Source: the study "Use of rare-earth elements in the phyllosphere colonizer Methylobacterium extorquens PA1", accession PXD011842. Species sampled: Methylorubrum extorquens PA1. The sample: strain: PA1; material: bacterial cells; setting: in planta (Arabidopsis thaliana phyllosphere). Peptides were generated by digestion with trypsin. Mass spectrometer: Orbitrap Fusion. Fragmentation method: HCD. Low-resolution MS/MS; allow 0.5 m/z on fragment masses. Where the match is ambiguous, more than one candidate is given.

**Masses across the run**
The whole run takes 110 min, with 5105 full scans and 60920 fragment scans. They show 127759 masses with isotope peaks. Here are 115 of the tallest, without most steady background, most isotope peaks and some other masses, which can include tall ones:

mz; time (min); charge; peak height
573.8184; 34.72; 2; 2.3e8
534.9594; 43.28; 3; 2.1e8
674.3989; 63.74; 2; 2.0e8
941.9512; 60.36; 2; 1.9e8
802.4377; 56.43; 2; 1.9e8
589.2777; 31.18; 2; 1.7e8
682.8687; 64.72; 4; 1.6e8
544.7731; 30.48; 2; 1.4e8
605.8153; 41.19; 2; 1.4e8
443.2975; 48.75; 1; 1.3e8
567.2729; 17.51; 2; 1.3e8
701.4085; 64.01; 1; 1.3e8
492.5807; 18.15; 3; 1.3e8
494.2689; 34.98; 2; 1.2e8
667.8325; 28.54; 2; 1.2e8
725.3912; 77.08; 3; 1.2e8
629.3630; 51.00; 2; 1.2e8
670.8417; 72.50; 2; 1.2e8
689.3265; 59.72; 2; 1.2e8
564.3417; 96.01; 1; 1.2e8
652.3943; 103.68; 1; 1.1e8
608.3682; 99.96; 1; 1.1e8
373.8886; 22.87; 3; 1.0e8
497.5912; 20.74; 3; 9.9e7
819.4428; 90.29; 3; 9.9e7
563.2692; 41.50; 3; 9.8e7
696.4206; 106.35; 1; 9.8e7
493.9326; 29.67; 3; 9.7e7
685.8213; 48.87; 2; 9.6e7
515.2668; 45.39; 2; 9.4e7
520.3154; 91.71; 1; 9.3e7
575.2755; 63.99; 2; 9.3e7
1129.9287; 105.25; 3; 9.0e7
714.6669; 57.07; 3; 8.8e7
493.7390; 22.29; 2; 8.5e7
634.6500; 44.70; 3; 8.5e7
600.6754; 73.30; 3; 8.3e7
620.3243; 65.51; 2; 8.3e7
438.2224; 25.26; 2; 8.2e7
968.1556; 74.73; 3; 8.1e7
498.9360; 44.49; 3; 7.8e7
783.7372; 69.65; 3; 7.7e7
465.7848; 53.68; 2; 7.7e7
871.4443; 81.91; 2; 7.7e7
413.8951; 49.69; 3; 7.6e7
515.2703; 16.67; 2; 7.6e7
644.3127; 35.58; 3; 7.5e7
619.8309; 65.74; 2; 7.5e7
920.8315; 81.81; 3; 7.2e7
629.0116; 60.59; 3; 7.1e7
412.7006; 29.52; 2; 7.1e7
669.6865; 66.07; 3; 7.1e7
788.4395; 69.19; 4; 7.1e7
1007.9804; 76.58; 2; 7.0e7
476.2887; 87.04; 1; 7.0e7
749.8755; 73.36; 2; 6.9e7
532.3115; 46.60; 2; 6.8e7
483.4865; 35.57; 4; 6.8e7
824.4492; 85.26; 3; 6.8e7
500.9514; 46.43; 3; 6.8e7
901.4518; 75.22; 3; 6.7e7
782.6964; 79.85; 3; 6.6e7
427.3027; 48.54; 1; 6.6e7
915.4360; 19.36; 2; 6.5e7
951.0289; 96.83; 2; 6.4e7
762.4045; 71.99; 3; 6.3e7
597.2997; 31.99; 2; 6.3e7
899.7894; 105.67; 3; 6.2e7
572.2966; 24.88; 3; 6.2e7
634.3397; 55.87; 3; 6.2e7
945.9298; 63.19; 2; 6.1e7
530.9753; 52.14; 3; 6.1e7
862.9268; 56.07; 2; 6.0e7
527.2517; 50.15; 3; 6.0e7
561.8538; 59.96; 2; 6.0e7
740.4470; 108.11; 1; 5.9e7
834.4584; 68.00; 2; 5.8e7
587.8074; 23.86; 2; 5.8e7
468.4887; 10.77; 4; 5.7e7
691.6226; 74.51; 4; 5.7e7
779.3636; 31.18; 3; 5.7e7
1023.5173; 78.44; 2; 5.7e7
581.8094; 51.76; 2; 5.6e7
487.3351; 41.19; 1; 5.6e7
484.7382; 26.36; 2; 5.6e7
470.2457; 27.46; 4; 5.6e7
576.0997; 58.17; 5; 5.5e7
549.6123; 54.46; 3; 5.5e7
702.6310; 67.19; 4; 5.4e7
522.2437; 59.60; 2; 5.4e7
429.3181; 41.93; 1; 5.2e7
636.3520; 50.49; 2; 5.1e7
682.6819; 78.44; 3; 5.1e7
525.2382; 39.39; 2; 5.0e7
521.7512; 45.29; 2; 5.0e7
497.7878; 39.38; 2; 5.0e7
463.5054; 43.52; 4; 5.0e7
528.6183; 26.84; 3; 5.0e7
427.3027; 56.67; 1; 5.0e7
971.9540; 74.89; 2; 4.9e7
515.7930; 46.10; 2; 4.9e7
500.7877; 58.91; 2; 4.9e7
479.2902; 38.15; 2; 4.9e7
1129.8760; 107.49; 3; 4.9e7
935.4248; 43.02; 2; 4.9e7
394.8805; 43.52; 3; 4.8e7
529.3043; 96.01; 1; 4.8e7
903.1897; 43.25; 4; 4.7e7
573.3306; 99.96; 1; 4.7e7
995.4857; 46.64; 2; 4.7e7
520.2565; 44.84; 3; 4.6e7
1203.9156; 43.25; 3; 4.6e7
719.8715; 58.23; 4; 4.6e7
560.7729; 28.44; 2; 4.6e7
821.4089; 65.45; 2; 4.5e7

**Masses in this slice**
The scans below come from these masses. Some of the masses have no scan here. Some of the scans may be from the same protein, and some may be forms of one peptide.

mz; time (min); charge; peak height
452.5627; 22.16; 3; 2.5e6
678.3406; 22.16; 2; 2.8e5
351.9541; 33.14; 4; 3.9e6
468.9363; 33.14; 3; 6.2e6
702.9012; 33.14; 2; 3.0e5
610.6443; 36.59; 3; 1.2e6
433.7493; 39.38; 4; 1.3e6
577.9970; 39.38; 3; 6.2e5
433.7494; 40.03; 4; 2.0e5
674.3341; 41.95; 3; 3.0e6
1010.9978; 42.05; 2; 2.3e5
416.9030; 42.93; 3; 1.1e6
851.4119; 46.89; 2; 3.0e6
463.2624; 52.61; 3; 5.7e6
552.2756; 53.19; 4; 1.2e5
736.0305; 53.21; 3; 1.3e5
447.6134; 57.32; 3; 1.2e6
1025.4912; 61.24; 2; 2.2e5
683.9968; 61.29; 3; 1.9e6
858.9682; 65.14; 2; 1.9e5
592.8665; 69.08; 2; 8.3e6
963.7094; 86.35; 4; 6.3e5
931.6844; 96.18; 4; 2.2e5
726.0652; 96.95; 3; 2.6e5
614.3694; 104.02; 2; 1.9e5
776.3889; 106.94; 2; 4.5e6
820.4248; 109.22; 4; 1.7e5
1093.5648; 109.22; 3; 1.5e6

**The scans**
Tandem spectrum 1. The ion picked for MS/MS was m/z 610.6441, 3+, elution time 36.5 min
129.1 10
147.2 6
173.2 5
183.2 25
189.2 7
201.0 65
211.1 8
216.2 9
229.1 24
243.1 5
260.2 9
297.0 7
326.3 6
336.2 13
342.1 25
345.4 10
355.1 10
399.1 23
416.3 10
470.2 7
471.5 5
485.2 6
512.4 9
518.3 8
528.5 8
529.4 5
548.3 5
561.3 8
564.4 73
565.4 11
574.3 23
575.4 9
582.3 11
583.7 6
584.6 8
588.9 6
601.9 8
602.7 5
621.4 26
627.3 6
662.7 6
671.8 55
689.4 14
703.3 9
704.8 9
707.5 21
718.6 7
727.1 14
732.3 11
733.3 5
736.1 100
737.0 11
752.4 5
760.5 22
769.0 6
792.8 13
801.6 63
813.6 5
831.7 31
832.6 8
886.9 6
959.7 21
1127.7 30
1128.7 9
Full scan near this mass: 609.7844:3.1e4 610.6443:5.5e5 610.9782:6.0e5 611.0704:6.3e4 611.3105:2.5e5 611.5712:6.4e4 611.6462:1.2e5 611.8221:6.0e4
Matched peaks:
y15^2	736.1
y11^2	564.4
a2	201.0
y16^2	801.6
y13^2	671.8
y8	831.7
y11	1127.7
y12^2	621.4
b3-18	342.1
b2	229.1
y5	574.3
y7	760.5
y14^2	707.5
y9	959.7
y6	689.4
y15-18^2	727.1
y3	416.3
y6^2	345.4
y1-18	129.1
y11 13C	1128.7
b7	703.3
y5 13C	575.4
b2-18	211.1
y8 13C	832.6
a6	561.3
b5-18	470.2
y1	147.2
y8-18	813.6
Peptide: EVMGATNPAQAADGTIRK (very strong)
From: Nucleoside diphosphate kinase (ndk, A9W4A4, Methylorubrum extorquens)

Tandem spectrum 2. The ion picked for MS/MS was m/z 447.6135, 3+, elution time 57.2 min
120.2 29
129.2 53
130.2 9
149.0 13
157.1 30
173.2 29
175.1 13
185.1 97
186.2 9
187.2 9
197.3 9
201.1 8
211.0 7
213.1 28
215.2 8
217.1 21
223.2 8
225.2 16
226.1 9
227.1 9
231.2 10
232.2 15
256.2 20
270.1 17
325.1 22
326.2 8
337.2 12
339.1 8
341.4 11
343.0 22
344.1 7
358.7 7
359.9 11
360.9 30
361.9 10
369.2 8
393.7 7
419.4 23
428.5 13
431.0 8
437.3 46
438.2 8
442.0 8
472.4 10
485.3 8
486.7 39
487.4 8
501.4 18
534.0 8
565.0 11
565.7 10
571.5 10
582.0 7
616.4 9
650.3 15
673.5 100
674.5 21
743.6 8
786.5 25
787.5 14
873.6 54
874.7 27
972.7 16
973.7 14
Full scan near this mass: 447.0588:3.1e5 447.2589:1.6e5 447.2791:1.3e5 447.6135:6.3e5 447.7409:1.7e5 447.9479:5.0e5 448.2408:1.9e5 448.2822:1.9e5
Matched peaks:
y6	673.5
a2	185.1
y8	873.6
y8^2	437.3
y9^2	486.7
b2	213.1
y8 13C	874.7
y7	786.5
y6 13C	674.5
y4	501.4
y9	972.7
y7 13C	787.5
y1	175.1
y6^2	337.2
y11^2	565.0
y5	616.4
b4	369.2
p-18^3	442.0
y7^2	393.7
Peptide: LVGVVSIGDVVKR (very strong)
From: CBS domain-containing protein (KEC54_12770, A0AAX3WL81, Methylorubrum extorquens)

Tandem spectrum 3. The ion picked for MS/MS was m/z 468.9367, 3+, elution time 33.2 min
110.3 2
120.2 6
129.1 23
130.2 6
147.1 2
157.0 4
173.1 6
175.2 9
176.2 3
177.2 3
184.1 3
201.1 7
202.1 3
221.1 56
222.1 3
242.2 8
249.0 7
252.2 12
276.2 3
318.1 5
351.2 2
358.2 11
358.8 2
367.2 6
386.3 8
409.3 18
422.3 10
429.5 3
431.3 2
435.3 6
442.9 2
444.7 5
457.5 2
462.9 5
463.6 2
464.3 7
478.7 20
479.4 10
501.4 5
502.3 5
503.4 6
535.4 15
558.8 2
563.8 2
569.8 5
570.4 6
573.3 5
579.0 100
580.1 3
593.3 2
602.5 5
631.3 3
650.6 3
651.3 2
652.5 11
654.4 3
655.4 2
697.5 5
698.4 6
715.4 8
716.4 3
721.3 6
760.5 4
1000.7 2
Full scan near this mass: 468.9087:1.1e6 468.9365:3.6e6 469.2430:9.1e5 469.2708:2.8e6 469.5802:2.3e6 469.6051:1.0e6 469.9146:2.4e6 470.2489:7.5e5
Matched peaks:
y10^2	579.0
a2	221.1
y9^2	535.4
y4^2	252.2
y6^2	358.2
y11^2	652.5
y7^2	422.3
y1	175.2
y6	715.4
b2	249.0
F immonium	120.2
y4	503.4
b3-18	318.1
y6 13C	716.4
b4-18	431.3
Peptide: TFSILKPDATRR (very strong)
From: Nucleoside diphosphate kinase (ndk, A9W4A4, Methylorubrum extorquens)

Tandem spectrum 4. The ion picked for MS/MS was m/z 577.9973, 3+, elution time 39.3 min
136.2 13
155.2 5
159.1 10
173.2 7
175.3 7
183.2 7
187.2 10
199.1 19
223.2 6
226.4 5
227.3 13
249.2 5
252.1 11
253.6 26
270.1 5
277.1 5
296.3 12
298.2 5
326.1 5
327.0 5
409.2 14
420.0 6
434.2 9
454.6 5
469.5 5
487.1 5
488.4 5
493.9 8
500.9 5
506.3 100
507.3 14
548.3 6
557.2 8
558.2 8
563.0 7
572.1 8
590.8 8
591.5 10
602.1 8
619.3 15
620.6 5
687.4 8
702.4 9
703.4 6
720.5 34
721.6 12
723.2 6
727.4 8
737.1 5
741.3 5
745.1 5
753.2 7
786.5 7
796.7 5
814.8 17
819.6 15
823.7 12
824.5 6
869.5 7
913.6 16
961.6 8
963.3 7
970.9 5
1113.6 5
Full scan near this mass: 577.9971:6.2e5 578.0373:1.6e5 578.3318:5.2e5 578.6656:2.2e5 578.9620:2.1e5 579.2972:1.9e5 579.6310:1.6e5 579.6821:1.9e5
Matched peaks:
y4	506.3
y6	720.5
y4^2	253.6
a2	199.1
b8	814.8
b9	913.6
y5	619.3
y7	819.6
y4 13C	507.3
y3	409.2
b2	227.3
y6 13C	721.6
b11^2	557.2
p-18^3	572.1
b7	727.4
y1	175.3
b11	1113.6
b3	298.2
Peptide: ILAEKGDSVVTLPPHR (very strong)
From: CBS domain-containing protein (KEC54_12770, A0AAX3WL81, Methylorubrum extorquens)

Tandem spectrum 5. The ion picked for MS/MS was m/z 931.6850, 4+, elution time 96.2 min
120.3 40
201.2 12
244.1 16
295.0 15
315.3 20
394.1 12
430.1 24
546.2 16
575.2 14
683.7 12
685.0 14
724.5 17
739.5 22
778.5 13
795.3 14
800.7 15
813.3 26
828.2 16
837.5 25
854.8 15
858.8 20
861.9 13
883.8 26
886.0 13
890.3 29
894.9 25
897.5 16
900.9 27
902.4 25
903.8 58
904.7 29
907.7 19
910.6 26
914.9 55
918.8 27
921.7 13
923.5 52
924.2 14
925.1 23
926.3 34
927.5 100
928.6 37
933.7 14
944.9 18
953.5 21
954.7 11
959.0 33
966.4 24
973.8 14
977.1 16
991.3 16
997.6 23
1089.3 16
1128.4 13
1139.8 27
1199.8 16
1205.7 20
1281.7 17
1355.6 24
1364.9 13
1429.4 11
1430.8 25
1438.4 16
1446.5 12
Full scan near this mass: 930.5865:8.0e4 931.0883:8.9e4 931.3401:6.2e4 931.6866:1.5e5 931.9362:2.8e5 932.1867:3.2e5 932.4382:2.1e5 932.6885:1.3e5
Matched peaks:
p-18^4	927.5
F immonium	120.3
b27^3	959.0
y9	997.6
b17^2	858.8
y24^2 or b12-18	1281.7
b5-17	546.2
y24^3 or y15^2	854.8
b19^2	973.8
y26^3	921.7
Peptide: QFAESVGENTVHGSDSADNARLEIAQFFNEADIAA (strong)
From: Nucleoside diphosphate kinase (ndk, A9W4A4, Methylorubrum extorquens)

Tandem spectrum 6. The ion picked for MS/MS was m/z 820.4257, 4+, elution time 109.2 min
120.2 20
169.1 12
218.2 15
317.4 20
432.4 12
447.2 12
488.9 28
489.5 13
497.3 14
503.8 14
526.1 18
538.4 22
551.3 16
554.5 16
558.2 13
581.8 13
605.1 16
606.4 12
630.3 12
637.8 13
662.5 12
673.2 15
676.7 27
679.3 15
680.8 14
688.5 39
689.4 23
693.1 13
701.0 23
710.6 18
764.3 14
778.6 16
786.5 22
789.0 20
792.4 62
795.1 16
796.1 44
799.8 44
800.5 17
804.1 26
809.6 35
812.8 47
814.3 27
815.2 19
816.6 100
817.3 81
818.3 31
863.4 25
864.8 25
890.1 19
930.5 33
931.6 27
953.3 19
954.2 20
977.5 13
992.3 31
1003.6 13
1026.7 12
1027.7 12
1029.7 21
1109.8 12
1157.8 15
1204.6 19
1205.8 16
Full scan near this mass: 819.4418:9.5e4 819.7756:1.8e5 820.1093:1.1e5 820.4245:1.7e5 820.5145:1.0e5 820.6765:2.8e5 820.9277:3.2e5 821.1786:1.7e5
Matched peaks:
b13^2	792.4
y16-18^2	796.1
y7	688.5
y9	930.5
b8^2	488.9
b11^2	676.7
b7	863.4
b15^2	864.8
b9^2	538.4
y10	1029.7
F immonium	120.2
y3	317.4
b10	1204.6
y8-17	800.5
b10 13C	1205.8
y11	1157.8
y2	218.2
b7^2	432.4
Peptide: ERPFFGELVEFMTSGPVVVQVLEGENAVAK (strong)
From: Nucleoside diphosphate kinase (ndk, A9W4A4, Methylorubrum extorquens)

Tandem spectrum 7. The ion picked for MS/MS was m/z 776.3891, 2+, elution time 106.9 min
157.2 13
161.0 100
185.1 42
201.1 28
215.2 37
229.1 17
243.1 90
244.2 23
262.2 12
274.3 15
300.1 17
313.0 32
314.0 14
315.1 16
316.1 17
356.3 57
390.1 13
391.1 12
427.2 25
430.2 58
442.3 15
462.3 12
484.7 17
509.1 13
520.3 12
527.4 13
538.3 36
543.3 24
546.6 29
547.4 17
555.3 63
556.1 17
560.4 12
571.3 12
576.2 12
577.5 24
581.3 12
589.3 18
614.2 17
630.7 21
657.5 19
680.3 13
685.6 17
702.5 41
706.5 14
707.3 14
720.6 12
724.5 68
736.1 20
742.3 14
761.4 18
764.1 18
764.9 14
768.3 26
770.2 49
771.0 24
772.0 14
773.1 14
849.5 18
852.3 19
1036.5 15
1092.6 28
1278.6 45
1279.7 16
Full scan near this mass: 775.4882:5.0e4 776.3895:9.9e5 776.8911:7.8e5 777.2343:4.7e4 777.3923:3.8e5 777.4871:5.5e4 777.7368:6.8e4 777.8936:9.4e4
Matched peaks:
y2	161.0
b2	243.1
b5	555.3
b3	356.3
b11	1278.6
b6	702.5
a2	215.2
b5-17	538.3
b9	1092.6
b4	427.2
y6	589.3
b7	849.5
b5 13C	556.1
b11 13C	1279.7
y5-18	442.3
y3	274.3
a5	527.4
y6-18	571.3
Peptide: LEIAQFFNEADIAA (very strong)
From: Nucleoside diphosphate kinase (ndk, A9W4A4, Methylorubrum extorquens)

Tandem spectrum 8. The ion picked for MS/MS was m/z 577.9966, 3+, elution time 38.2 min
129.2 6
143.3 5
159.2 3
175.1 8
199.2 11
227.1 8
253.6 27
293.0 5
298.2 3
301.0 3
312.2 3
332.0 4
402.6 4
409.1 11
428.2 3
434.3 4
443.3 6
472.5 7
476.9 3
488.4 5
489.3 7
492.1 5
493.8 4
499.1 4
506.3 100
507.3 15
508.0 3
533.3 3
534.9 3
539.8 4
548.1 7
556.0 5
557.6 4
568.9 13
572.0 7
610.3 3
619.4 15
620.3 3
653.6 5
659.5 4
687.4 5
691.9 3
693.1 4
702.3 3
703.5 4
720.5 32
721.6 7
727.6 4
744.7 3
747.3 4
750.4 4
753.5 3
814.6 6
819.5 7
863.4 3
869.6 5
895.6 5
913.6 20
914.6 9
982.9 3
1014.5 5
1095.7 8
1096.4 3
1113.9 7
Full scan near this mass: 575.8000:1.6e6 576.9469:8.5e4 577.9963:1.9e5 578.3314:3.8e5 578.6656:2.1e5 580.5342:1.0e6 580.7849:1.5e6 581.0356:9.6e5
Same precursor as scan 4. The peaks in common include that scan's b11^2, y1, y3, y4, y4^2, y5, y6 and y7.
Matched peaks:
y4	506.3
y6	720.5
y4^2	253.6
b9	913.6
y5	619.4
y4 13C	507.3
a2	199.2
y3	409.1
b9 13C	914.6
b11-18	1095.7
y1	175.1
b2	227.1
y4-17	489.3
y6 13C	721.6
y7	819.5
b11	1113.9
b8	814.6
y4-18	488.4
b7	727.6
b11^2	557.6
y14^2	753.5
b3	298.2
y2	312.2
y5 13C	620.3
Peptide: ILAEKGDSVVTLPPHR (very strong)
From: CBS domain-containing protein (KEC54_12770, A0AAX3WL81, Methylorubrum extorquens)

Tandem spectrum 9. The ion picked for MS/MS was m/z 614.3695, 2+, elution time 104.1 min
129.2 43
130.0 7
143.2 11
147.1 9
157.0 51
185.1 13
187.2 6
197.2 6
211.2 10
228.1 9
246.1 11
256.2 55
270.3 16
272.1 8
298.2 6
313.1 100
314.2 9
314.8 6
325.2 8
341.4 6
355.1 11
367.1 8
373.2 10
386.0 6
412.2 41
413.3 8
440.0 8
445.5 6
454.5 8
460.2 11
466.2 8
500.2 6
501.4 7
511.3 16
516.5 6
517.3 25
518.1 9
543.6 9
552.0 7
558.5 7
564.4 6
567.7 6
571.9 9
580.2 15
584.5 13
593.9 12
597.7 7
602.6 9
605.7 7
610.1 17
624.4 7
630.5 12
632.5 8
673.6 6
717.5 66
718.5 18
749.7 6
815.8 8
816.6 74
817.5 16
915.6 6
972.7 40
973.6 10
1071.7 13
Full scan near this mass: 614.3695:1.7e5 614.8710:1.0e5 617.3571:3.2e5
Matched peaks:
b3	313.1
y8	816.6
y7	717.5
b2	256.2
b1	157.0
a1	129.2
b4	412.2
y10	972.7
y5	517.3
y7 13C	718.5
b5	511.3
y8 13C	817.5
b6-18	580.2
y11	1071.7
y6	630.5
y4	460.2
y2	246.1
y10 13C	973.6
y1	147.1
a2 or y2-18	228.1
b4 13C	413.3
y9	915.6
y5-17	500.2
Peptide: (+43.01)-LVGVVSIGDVVK (strong)
From: CBS domain-containing protein (KEC54_12770, A0AAX3WL81, Methylorubrum extorquens)

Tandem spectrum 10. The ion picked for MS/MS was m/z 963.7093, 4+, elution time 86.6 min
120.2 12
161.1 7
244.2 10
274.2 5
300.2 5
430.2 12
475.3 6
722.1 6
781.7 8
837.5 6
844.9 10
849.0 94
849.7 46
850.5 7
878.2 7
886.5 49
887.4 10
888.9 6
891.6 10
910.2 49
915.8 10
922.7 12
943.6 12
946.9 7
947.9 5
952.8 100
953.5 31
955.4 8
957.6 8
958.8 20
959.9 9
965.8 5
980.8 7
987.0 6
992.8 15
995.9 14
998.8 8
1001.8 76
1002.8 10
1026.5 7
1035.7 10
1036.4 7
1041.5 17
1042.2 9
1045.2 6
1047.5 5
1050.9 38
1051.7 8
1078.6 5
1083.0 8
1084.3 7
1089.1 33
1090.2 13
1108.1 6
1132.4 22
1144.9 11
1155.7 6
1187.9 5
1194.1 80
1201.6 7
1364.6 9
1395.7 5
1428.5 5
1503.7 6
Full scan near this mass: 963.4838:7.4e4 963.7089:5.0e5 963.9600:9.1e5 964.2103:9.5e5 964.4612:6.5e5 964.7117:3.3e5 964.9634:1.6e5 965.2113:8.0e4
Matched peaks:
b27^3	952.8
b28^3	1001.8
b26^3	910.2
b25^3	886.5
b29^3	1050.9
y21-18^2 or y21-17^2	1132.4
b18^2	922.7
F immonium	120.2
b26^2	1364.6
b19^2	980.8
y2	161.1
b4	475.3
y3	274.2
b27^2	1428.5
Peptide: KQFAESVGENTVHGSDSADNARLEIAQFFNEADIAA (strong)
From: Nucleoside diphosphate kinase (ndk, A9W4A4, Methylorubrum extorquens)

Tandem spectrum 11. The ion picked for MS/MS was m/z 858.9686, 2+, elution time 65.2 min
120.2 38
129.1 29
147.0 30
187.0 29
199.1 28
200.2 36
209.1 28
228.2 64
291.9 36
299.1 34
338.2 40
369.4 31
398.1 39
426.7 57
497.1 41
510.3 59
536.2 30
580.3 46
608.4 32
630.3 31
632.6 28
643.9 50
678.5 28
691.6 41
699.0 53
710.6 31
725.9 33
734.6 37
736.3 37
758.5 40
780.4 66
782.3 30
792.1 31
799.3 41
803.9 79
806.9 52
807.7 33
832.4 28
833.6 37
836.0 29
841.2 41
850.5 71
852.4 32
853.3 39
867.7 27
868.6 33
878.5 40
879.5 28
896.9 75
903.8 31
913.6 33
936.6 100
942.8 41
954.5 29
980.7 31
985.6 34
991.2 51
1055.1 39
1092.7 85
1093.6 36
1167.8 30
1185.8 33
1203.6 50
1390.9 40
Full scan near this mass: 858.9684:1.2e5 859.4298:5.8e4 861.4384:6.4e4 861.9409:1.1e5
Matched peaks:
y9	936.6
y11	1092.7
y7	780.4
b2	228.2
y5	580.3
y14	1390.9
a2	200.2
y11 13C	1093.6
a3	299.1
b6-17	608.4
y1	147.0
y1-18	129.1
Peptide: LNVGLQGVGVAEAAYQK (very strong)
From: 3-methylmercaptopropionyl-CoA dehydrogenase (KEC54_23040, A0AAX3WFE2, Methylorubrum extorquens)

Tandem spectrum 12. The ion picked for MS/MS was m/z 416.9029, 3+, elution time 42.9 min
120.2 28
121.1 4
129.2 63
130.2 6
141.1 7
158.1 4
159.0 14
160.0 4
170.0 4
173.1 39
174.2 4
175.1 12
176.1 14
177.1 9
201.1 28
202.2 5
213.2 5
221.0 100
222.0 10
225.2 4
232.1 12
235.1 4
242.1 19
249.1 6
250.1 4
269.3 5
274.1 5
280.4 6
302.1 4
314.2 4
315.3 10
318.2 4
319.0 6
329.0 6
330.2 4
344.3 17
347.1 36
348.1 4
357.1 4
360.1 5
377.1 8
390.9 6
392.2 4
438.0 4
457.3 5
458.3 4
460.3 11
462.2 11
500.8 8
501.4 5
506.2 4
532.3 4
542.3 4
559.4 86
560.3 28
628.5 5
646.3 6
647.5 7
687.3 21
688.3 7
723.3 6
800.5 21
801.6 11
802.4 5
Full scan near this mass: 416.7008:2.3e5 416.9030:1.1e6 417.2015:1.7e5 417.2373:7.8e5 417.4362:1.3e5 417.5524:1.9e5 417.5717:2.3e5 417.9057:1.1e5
Against scan 3, the neutral mass is about 156.10 Da lighter. The peaks in common include scan 3's b2 and y1. Moved by the same mass, divided by the ion's charge: that scan's y4 to 347.1 (y3 here), y6 to 559.4 (y5 here), y7^2 to 344.3 (y6^2 here), y9^2 to 457.3 (y8^2 here), y10^2 to 500.8 (y9^2 here).
Matched peaks:
a2	221.0
y5	559.4
y3	347.1
F immonium	120.2
y5 13C	560.3
y6	687.3
y7	800.5
y6^2	344.3
y4^2 or b2-17	232.1
y1	175.1
y7 13C	801.6
y4	462.2
y9^2	500.8
y6 13C	688.3
b2	249.1
y8^2	457.3
y1-17	158.1
Peptide: TFSILKPDATR (very strong)
From: Nucleoside diphosphate kinase (ndk, A9W4A4, Methylorubrum extorquens)

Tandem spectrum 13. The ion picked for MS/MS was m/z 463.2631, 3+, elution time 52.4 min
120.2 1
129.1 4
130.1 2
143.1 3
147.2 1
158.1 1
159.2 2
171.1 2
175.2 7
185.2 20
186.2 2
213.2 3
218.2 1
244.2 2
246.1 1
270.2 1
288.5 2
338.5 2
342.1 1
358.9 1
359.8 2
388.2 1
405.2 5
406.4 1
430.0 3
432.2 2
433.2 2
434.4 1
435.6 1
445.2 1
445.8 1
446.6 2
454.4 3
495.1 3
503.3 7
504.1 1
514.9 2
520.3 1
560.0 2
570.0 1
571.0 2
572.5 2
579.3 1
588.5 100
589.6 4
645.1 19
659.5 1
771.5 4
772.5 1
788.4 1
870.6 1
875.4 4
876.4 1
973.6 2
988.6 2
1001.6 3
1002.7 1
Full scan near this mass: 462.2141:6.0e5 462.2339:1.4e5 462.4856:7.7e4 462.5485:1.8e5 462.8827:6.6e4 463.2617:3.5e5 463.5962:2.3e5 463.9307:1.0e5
Matched peaks:
y10^2	588.5
a2	185.2
y11^2	645.1
y1	175.2
y3	405.2
y7-17	875.4
b2	213.2
y9^2	560.0
y7-17 13C	876.4
y3 13C	406.4
Peptide: VIGILSERDVMR (very strong)
From: CBS domain-containing protein (KEC54_12770, A0AAX3WL81, Methylorubrum extorquens)

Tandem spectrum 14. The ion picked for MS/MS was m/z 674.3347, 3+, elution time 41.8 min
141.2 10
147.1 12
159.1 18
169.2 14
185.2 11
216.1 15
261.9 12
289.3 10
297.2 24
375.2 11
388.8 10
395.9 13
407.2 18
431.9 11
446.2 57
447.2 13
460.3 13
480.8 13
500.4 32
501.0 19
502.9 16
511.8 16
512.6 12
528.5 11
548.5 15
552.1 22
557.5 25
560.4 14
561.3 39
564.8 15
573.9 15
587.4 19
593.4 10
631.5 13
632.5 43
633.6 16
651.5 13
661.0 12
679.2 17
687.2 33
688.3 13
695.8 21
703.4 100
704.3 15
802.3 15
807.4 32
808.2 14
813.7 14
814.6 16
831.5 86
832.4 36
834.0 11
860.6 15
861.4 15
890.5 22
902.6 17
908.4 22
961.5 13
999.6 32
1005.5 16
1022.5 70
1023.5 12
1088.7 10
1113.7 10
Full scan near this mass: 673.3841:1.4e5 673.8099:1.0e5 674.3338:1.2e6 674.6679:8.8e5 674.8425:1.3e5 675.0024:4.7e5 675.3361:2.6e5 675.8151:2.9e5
Matched peaks:
y7	703.4
y8	831.5
b9	1022.5
y4	446.2
y6	632.5
y5	561.3
y8 13C	832.4
b7	807.4
y10^2	500.4
y10	999.6
y11^2	557.5
b8	908.4
b13^2	695.8
y9	902.6
y6 13C	633.6
b9^2	511.8
y7 13C	704.3
b7 13C	808.2
b10^2	560.4
y4 13C	447.2
b9 13C	1023.5
y11	1113.7
Peptide: YREVMGATNPAQAADGTIR (very strong)
From: Nucleoside diphosphate kinase (ndk, A9W4A4, Methylorubrum extorquens)

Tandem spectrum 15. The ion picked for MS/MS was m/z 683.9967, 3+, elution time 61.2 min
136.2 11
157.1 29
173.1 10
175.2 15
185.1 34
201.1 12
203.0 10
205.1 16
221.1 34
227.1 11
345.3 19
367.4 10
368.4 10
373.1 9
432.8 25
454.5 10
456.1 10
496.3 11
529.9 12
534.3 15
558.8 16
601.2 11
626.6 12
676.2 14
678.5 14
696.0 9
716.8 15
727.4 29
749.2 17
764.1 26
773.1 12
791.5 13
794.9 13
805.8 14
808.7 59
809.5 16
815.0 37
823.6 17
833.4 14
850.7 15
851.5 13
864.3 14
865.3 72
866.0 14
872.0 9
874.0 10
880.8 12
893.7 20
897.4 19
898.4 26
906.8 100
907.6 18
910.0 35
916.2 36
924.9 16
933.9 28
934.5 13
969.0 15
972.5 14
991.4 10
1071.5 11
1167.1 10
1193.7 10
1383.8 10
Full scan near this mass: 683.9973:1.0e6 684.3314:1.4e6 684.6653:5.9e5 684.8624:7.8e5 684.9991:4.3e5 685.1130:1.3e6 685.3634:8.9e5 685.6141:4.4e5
Matched peaks:
b16-18^2 or b16-17^2	906.8
b15^2	865.3
b14^2	808.7
y2	221.1
b2	185.1
a2	157.1
y16^2	933.9
y17^2	969.0
y14^2 or b8-18	833.4
b8	851.5
y9	1071.5
b5-18	496.3
Y immonium	136.2
y2-18	203.0
Peptide: IATVEAEHQAMRDYITMA (strong)
From: CBS domain-containing protein (KEC54_12770, A0AAX3WL81, Methylorubrum extorquens)

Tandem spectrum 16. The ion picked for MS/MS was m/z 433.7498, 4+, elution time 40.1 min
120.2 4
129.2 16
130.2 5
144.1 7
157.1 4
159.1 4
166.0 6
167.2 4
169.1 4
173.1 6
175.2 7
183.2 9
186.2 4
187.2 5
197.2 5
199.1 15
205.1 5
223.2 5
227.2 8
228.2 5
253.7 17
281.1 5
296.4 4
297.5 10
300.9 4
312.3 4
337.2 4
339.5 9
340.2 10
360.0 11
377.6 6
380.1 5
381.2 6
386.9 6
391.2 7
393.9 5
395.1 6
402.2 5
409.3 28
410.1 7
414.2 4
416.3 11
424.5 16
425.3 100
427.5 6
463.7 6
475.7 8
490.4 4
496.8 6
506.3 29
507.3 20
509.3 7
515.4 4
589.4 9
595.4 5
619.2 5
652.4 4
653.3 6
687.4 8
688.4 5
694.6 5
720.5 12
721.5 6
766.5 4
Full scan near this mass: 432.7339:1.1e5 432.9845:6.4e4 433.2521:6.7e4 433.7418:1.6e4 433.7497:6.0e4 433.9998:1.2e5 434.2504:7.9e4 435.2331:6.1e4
Same neutral mass as scan 4, at another charge. The peaks in common include that scan's b2, y1, y3, y4, y4^2 and y6.
Matched peaks:
y4	506.3
y3	409.3
y4^2	253.7
y6	720.5
y11^2	589.4
b2	227.2
y1	175.2
y3 13C	410.1
y6 13C	721.5
b6-17	595.4
y2	312.3
Peptide: ILAEKGDSVVTLPPHR (very strong)
From: CBS domain-containing protein (KEC54_12770, A0AAX3WL81, Methylorubrum extorquens)

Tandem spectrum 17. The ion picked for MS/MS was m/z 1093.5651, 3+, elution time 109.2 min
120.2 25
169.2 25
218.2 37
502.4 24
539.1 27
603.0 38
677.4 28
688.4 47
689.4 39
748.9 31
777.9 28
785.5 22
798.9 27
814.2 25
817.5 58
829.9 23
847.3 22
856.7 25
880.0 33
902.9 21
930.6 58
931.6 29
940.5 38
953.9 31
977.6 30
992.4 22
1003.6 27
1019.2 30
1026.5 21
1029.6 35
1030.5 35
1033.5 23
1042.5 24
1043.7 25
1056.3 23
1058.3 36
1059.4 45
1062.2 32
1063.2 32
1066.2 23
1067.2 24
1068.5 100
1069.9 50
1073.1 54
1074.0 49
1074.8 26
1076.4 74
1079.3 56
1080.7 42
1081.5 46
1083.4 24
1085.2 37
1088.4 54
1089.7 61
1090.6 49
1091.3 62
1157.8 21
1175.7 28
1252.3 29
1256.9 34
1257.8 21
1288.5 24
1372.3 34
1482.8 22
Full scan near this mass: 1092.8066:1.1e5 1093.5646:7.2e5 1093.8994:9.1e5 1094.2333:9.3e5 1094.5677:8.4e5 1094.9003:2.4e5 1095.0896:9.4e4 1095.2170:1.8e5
Same neutral mass as scan 6, at another charge and at about the same time. The peaks in common include scan 6's y2, y7, y9, y10 and y11.
Matched peaks:
y9	930.6
y8	817.5
y7	688.4
b10^2	603.0
y2	218.2
y10	1029.6
y12	1256.9
y9 13C	931.6
b5	677.4
F immonium	120.2
y5	502.4
b12	1482.8
y12 13C	1257.8
y11	1157.8
Peptide: ERPFFGELVEFMTSGPVVVQVLEGENAVAK (strong)
From: Nucleoside diphosphate kinase (ndk, A9W4A4, Methylorubrum extorquens)

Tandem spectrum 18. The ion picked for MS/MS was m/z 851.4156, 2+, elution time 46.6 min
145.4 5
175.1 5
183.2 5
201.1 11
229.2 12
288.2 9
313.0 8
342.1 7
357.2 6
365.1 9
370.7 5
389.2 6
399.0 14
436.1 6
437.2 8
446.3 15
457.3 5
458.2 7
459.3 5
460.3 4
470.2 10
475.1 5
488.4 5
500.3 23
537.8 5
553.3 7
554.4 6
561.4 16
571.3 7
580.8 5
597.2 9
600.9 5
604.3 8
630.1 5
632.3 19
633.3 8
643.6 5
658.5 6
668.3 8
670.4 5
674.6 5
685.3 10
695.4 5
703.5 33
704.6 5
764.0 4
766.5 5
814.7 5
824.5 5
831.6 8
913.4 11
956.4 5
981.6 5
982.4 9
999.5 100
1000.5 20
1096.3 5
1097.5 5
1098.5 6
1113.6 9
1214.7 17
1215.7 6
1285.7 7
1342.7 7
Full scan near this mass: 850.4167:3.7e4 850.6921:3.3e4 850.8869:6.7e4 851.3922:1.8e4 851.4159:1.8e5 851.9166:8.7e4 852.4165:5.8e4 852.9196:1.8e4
Compared with scan 1, this peptide measures about 128.09 Da lighter. Recurring here: scan 1's b2. Shifted by that mass: scan 1's y3 to 288.2 (y2 here), y5 to 446.3 (y4 here), y6 to 561.4 (y5 here), y7 to 632.3 (y6 here), y9 to 831.6 (y8 here).
Matched peaks:
y10 or b10	999.5
y7 or b7	703.5
y10^2	500.3
y6	632.3
y12	1214.7
y5	561.4
y4	446.3
b4-18	399.0
b2	229.2
a2	201.1
b7-18	685.3
b5-18	470.2
y2	288.2
y11	1113.6
b10-17 or y10-17	982.4
y8	831.6
y6 13C	633.3
b6-18	571.3
b3-18	342.1
y14	1342.7
y12 13C	1215.7
y1	175.1
y13^2	643.6
b5	488.4
Peptide: EVMGATNPAQAADGTIR (very strong)
From: Nucleoside diphosphate kinase (ndk, A9W4A4, Methylorubrum extorquens)

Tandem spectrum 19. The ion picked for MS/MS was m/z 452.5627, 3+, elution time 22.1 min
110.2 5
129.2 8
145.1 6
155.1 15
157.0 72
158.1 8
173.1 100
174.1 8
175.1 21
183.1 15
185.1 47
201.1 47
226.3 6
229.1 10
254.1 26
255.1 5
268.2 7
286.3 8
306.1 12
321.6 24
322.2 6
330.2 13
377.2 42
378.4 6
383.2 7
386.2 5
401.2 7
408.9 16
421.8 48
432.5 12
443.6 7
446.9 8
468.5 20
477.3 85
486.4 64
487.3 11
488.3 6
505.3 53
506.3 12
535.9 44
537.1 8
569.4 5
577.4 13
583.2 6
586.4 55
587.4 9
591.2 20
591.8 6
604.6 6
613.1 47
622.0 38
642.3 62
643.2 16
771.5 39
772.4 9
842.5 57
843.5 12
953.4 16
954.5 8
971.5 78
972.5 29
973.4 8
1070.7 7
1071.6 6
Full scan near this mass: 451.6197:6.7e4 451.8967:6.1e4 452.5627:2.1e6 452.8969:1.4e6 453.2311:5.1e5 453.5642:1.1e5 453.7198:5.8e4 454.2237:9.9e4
Compared with scan 15, this peptide measures about 694.30 Da lighter. Recurring here: that scan's b2. Shifted by that mass, divided by the ion's charge: scan 15's y9 to 377.2 (y3 here), y16^2 to 586.4 (y10^2 here), y17^2 to 622.0 (y11^2 here).
Matched peaks:
y8	971.5
y1-18 or a2	157.0
y8^2	486.4
y5	642.3
y7	842.5
y10^2	586.4
y4	505.3
y7^2	421.8
b2	185.1
y9^2	535.9
y3	377.2
y6	771.5
y11^2	622.0
y8 13C	972.5
y5^2	321.6
y1	175.1
b11^2	591.2
y8-18	953.4
y5 13C	643.2
y10-18^2	577.4
y2	306.1
y7 13C	843.5
y4 13C	506.3
y6 13C	772.4
p-18^3	446.9
y8-18 13C	954.5
b3	286.3
b3-18	268.2
H immonium	110.2
y6^2	386.2
Peptide: IATVEAEHQAMR (very strong)
From: CBS domain-containing protein (KEC54_12770, A0AAX3WL81, Methylorubrum extorquens)

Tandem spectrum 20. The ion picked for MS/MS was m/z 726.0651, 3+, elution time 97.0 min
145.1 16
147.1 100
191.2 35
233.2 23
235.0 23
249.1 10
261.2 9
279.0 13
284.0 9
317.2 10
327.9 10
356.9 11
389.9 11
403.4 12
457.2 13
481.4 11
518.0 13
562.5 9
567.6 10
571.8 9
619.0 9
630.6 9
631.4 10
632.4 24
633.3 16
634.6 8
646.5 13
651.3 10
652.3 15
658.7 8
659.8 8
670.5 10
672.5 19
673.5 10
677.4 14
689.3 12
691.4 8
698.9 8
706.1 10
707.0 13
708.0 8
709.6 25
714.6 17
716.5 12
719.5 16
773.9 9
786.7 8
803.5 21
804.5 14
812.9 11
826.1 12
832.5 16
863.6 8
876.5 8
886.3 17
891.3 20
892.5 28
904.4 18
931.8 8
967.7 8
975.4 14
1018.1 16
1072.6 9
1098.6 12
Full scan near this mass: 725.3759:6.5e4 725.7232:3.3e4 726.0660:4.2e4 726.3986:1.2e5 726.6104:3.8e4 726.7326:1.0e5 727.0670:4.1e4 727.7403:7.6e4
Matched peaks:
y1	147.1
a2	233.2
y9	803.5
y9 13C	804.5
y11	975.4
b15-18^2	707.0
y3	317.2
b2	261.2
y6	562.5
Peptide: LFGLVQGAAC(+57.02)LATAGLASSAAVK (strong)
From: 3-methylmercaptopropionyl-CoA dehydrogenase (KEC54_23040, A0AAX3WFE2, Methylorubrum extorquens)

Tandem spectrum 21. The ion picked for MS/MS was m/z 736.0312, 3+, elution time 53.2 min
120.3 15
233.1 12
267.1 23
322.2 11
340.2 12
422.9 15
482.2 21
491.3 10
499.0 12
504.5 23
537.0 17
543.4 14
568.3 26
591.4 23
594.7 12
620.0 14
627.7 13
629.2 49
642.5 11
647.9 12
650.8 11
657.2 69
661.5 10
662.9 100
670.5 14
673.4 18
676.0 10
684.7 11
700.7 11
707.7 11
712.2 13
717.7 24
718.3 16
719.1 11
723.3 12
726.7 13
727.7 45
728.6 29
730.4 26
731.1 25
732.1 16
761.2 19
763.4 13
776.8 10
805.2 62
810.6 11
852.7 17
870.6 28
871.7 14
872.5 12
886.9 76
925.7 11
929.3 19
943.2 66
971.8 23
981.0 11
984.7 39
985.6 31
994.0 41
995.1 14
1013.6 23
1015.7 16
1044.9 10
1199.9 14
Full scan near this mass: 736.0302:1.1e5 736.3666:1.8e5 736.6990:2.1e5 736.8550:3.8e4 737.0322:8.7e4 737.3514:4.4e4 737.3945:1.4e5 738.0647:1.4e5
Matched peaks:
b17^3	662.9
b15^2	886.9
b16^2	943.2
b14^2	805.2
b16^3	629.2
b17^2	994.0
b17-18^2	984.7
b8	870.6
p-18^3	730.4
b10^2	568.3
b9^2	504.5
y10-18^2 or b15^3	591.4
b6	670.5
b8 13C	871.7
y3	322.2
Peptide: RIATVEAEHQAMRDYITMA (strong)
From: CBS domain-containing protein (KEC54_12770, A0AAX3WL81, Methylorubrum extorquens)

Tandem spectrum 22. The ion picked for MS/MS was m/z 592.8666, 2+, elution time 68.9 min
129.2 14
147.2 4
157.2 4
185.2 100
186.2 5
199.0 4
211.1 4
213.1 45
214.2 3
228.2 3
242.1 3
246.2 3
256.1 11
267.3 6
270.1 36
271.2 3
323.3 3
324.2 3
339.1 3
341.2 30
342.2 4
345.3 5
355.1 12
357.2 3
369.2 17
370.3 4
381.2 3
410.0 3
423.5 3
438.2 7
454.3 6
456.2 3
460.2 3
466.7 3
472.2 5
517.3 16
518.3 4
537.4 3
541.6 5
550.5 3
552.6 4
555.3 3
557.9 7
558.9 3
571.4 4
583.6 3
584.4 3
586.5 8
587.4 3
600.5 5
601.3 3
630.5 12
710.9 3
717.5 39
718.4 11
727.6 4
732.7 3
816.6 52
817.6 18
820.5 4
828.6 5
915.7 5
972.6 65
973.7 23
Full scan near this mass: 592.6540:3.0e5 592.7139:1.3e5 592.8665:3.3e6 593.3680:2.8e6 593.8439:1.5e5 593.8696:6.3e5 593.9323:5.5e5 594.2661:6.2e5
Compared with scan 9, this peptide measures about 43.01 Da lighter. Recurring here: scan 9's y2, y4, y5, y6, y7, y8, y9 and y10. Moved by the same mass: scan 9's b2 to 213.1, b3 to 270.1, b4 to 369.2.
Matched peaks:
a2	185.2
y10	972.6
y8	816.6
b2	213.1
y7	717.5
b3	270.1
a4	341.2
y10 13C	973.7
y8 13C	817.6
b4	369.2
y5	517.3
y1-18	129.2
y6	630.5
y7 13C	718.4
y9	915.7
y3	345.3
y1	147.2
y5 13C	518.3
b4 13C	370.3
y2	246.2
y4	460.2
a3	242.1
y2-18	228.2
b6	555.3
b6-18	537.4
Peptide: LVGVVSIGDVVK (very strong)
From: CBS domain-containing protein (KEC54_12770, A0AAX3WL81, Methylorubrum extorquens)

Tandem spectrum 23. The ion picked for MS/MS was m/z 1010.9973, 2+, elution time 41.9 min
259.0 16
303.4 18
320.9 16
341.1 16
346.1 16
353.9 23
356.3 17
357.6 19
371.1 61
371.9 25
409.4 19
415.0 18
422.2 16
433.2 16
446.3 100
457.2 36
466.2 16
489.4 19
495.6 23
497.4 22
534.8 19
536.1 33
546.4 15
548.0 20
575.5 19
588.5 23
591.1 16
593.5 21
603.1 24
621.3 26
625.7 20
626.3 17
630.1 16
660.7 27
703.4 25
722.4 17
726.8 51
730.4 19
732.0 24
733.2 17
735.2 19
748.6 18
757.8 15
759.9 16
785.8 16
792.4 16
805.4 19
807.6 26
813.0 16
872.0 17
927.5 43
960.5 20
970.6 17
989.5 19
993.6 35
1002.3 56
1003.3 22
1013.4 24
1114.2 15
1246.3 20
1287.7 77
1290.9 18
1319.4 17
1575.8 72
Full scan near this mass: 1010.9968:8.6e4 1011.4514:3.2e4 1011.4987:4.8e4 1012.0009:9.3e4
The same neutral mass as scan 14, in a different charge state and at about the same time. The peaks in common include scan 14's b7, y4 and y7.
Matched peaks:
y4	446.3
b15	1575.8
p-18^2	1002.3
b7	807.6
y7	703.4
Peptide: YREVMGATNPAQAADGTIR (strong)
From: Nucleoside diphosphate kinase (ndk, A9W4A4, Methylorubrum extorquens)

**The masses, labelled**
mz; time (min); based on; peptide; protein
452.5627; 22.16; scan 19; IATVEAEHQAMR; CBS domain-containing protein (A0AAX3WL81)
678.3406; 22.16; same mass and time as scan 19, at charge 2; IATVEAEHQAMR; CBS domain-containing protein (A0AAX3WL81)
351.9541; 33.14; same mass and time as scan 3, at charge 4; TFSILKPDATRR; ndk
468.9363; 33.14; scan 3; TFSILKPDATRR; ndk
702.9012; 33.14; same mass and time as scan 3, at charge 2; TFSILKPDATRR; ndk
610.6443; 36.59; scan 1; EVMGATNPAQAADGTIRK; ndk
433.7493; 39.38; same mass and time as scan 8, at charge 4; ILAEKGDSVVTLPPHR; CBS domain-containing protein (A0AAX3WL81)
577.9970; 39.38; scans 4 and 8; ILAEKGDSVVTLPPHR; CBS domain-containing protein (A0AAX3WL81)
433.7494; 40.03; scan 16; ILAEKGDSVVTLPPHR; CBS domain-containing protein (A0AAX3WL81)
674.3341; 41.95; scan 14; YREVMGATNPAQAADGTIR; ndk
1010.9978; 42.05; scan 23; YREVMGATNPAQAADGTIR; ndk
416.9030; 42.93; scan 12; TFSILKPDATR; ndk
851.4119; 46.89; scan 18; EVMGATNPAQAADGTIR; ndk
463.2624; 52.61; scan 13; VIGILSERDVMR; CBS domain-containing protein (A0AAX3WL81)
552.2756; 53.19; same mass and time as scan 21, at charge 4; RIATVEAEHQAMRDYITMA; CBS domain-containing protein (A0AAX3WL81)
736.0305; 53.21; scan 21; RIATVEAEHQAMRDYITMA; CBS domain-containing protein (A0AAX3WL81)
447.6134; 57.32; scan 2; LVGVVSIGDVVKR; CBS domain-containing protein (A0AAX3WL81)
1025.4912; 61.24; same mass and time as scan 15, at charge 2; IATVEAEHQAMRDYITMA; CBS domain-containing protein (A0AAX3WL81)
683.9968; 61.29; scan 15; IATVEAEHQAMRDYITMA; CBS domain-containing protein (A0AAX3WL81)
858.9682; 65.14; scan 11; LNVGLQGVGVAEAAYQK; 3-methylmercaptopropionyl-CoA dehydrogenase (A0AAX3WFE2)
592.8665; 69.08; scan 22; LVGVVSIGDVVK; CBS domain-containing protein (A0AAX3WL81)
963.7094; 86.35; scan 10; KQFAESVGENTVHGSDSADNARLEIAQFFNEADIAA; ndk
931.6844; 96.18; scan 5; QFAESVGENTVHGSDSADNARLEIAQFFNEADIAA; ndk
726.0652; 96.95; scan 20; LFGLVQGAAC(+57.02)LATAGLASSAAVK; 3-methylmercaptopropionyl-CoA dehydrogenase (A0AAX3WFE2)
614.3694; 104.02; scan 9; (+43.01)-LVGVVSIGDVVK; CBS domain-containing protein (A0AAX3WL81)
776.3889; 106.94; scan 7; LEIAQFFNEADIAA; ndk
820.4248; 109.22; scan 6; ERPFFGELVEFMTSGPVVVQVLEGENAVAK; ndk
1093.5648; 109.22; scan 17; ERPFFGELVEFMTSGPVVVQVLEGENAVAK; ndk

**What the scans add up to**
- Scans 1, 3, 5, 6, 7, 10, 12, 14, 17, 18 and 23: 9 peptides of Nucleoside diphosphate kinase (ndk, A9W4A4, Methylorubrum extorquens). These scans cover residues 6-17 and 56-140 of its 140 residues.
- Scans 2, 4, 8, 9, 13, 15, 16, 19, 21 and 22: 7 peptides of CBS domain-containing protein (KEC54_12770, A0AAX3WL81, Methylorubrum extorquens). These scans cover residues 6-21, 47-58 and 112-143 of its 143 residues.
- Scans 11 and 20: 2 peptides of 3-methylmercaptopropionyl-CoA dehydrogenase (KEC54_23040, A0AAX3WFE2, Methylorubrum extorquens). These scans cover residues 292-308 and 516-538 of its 587 residues.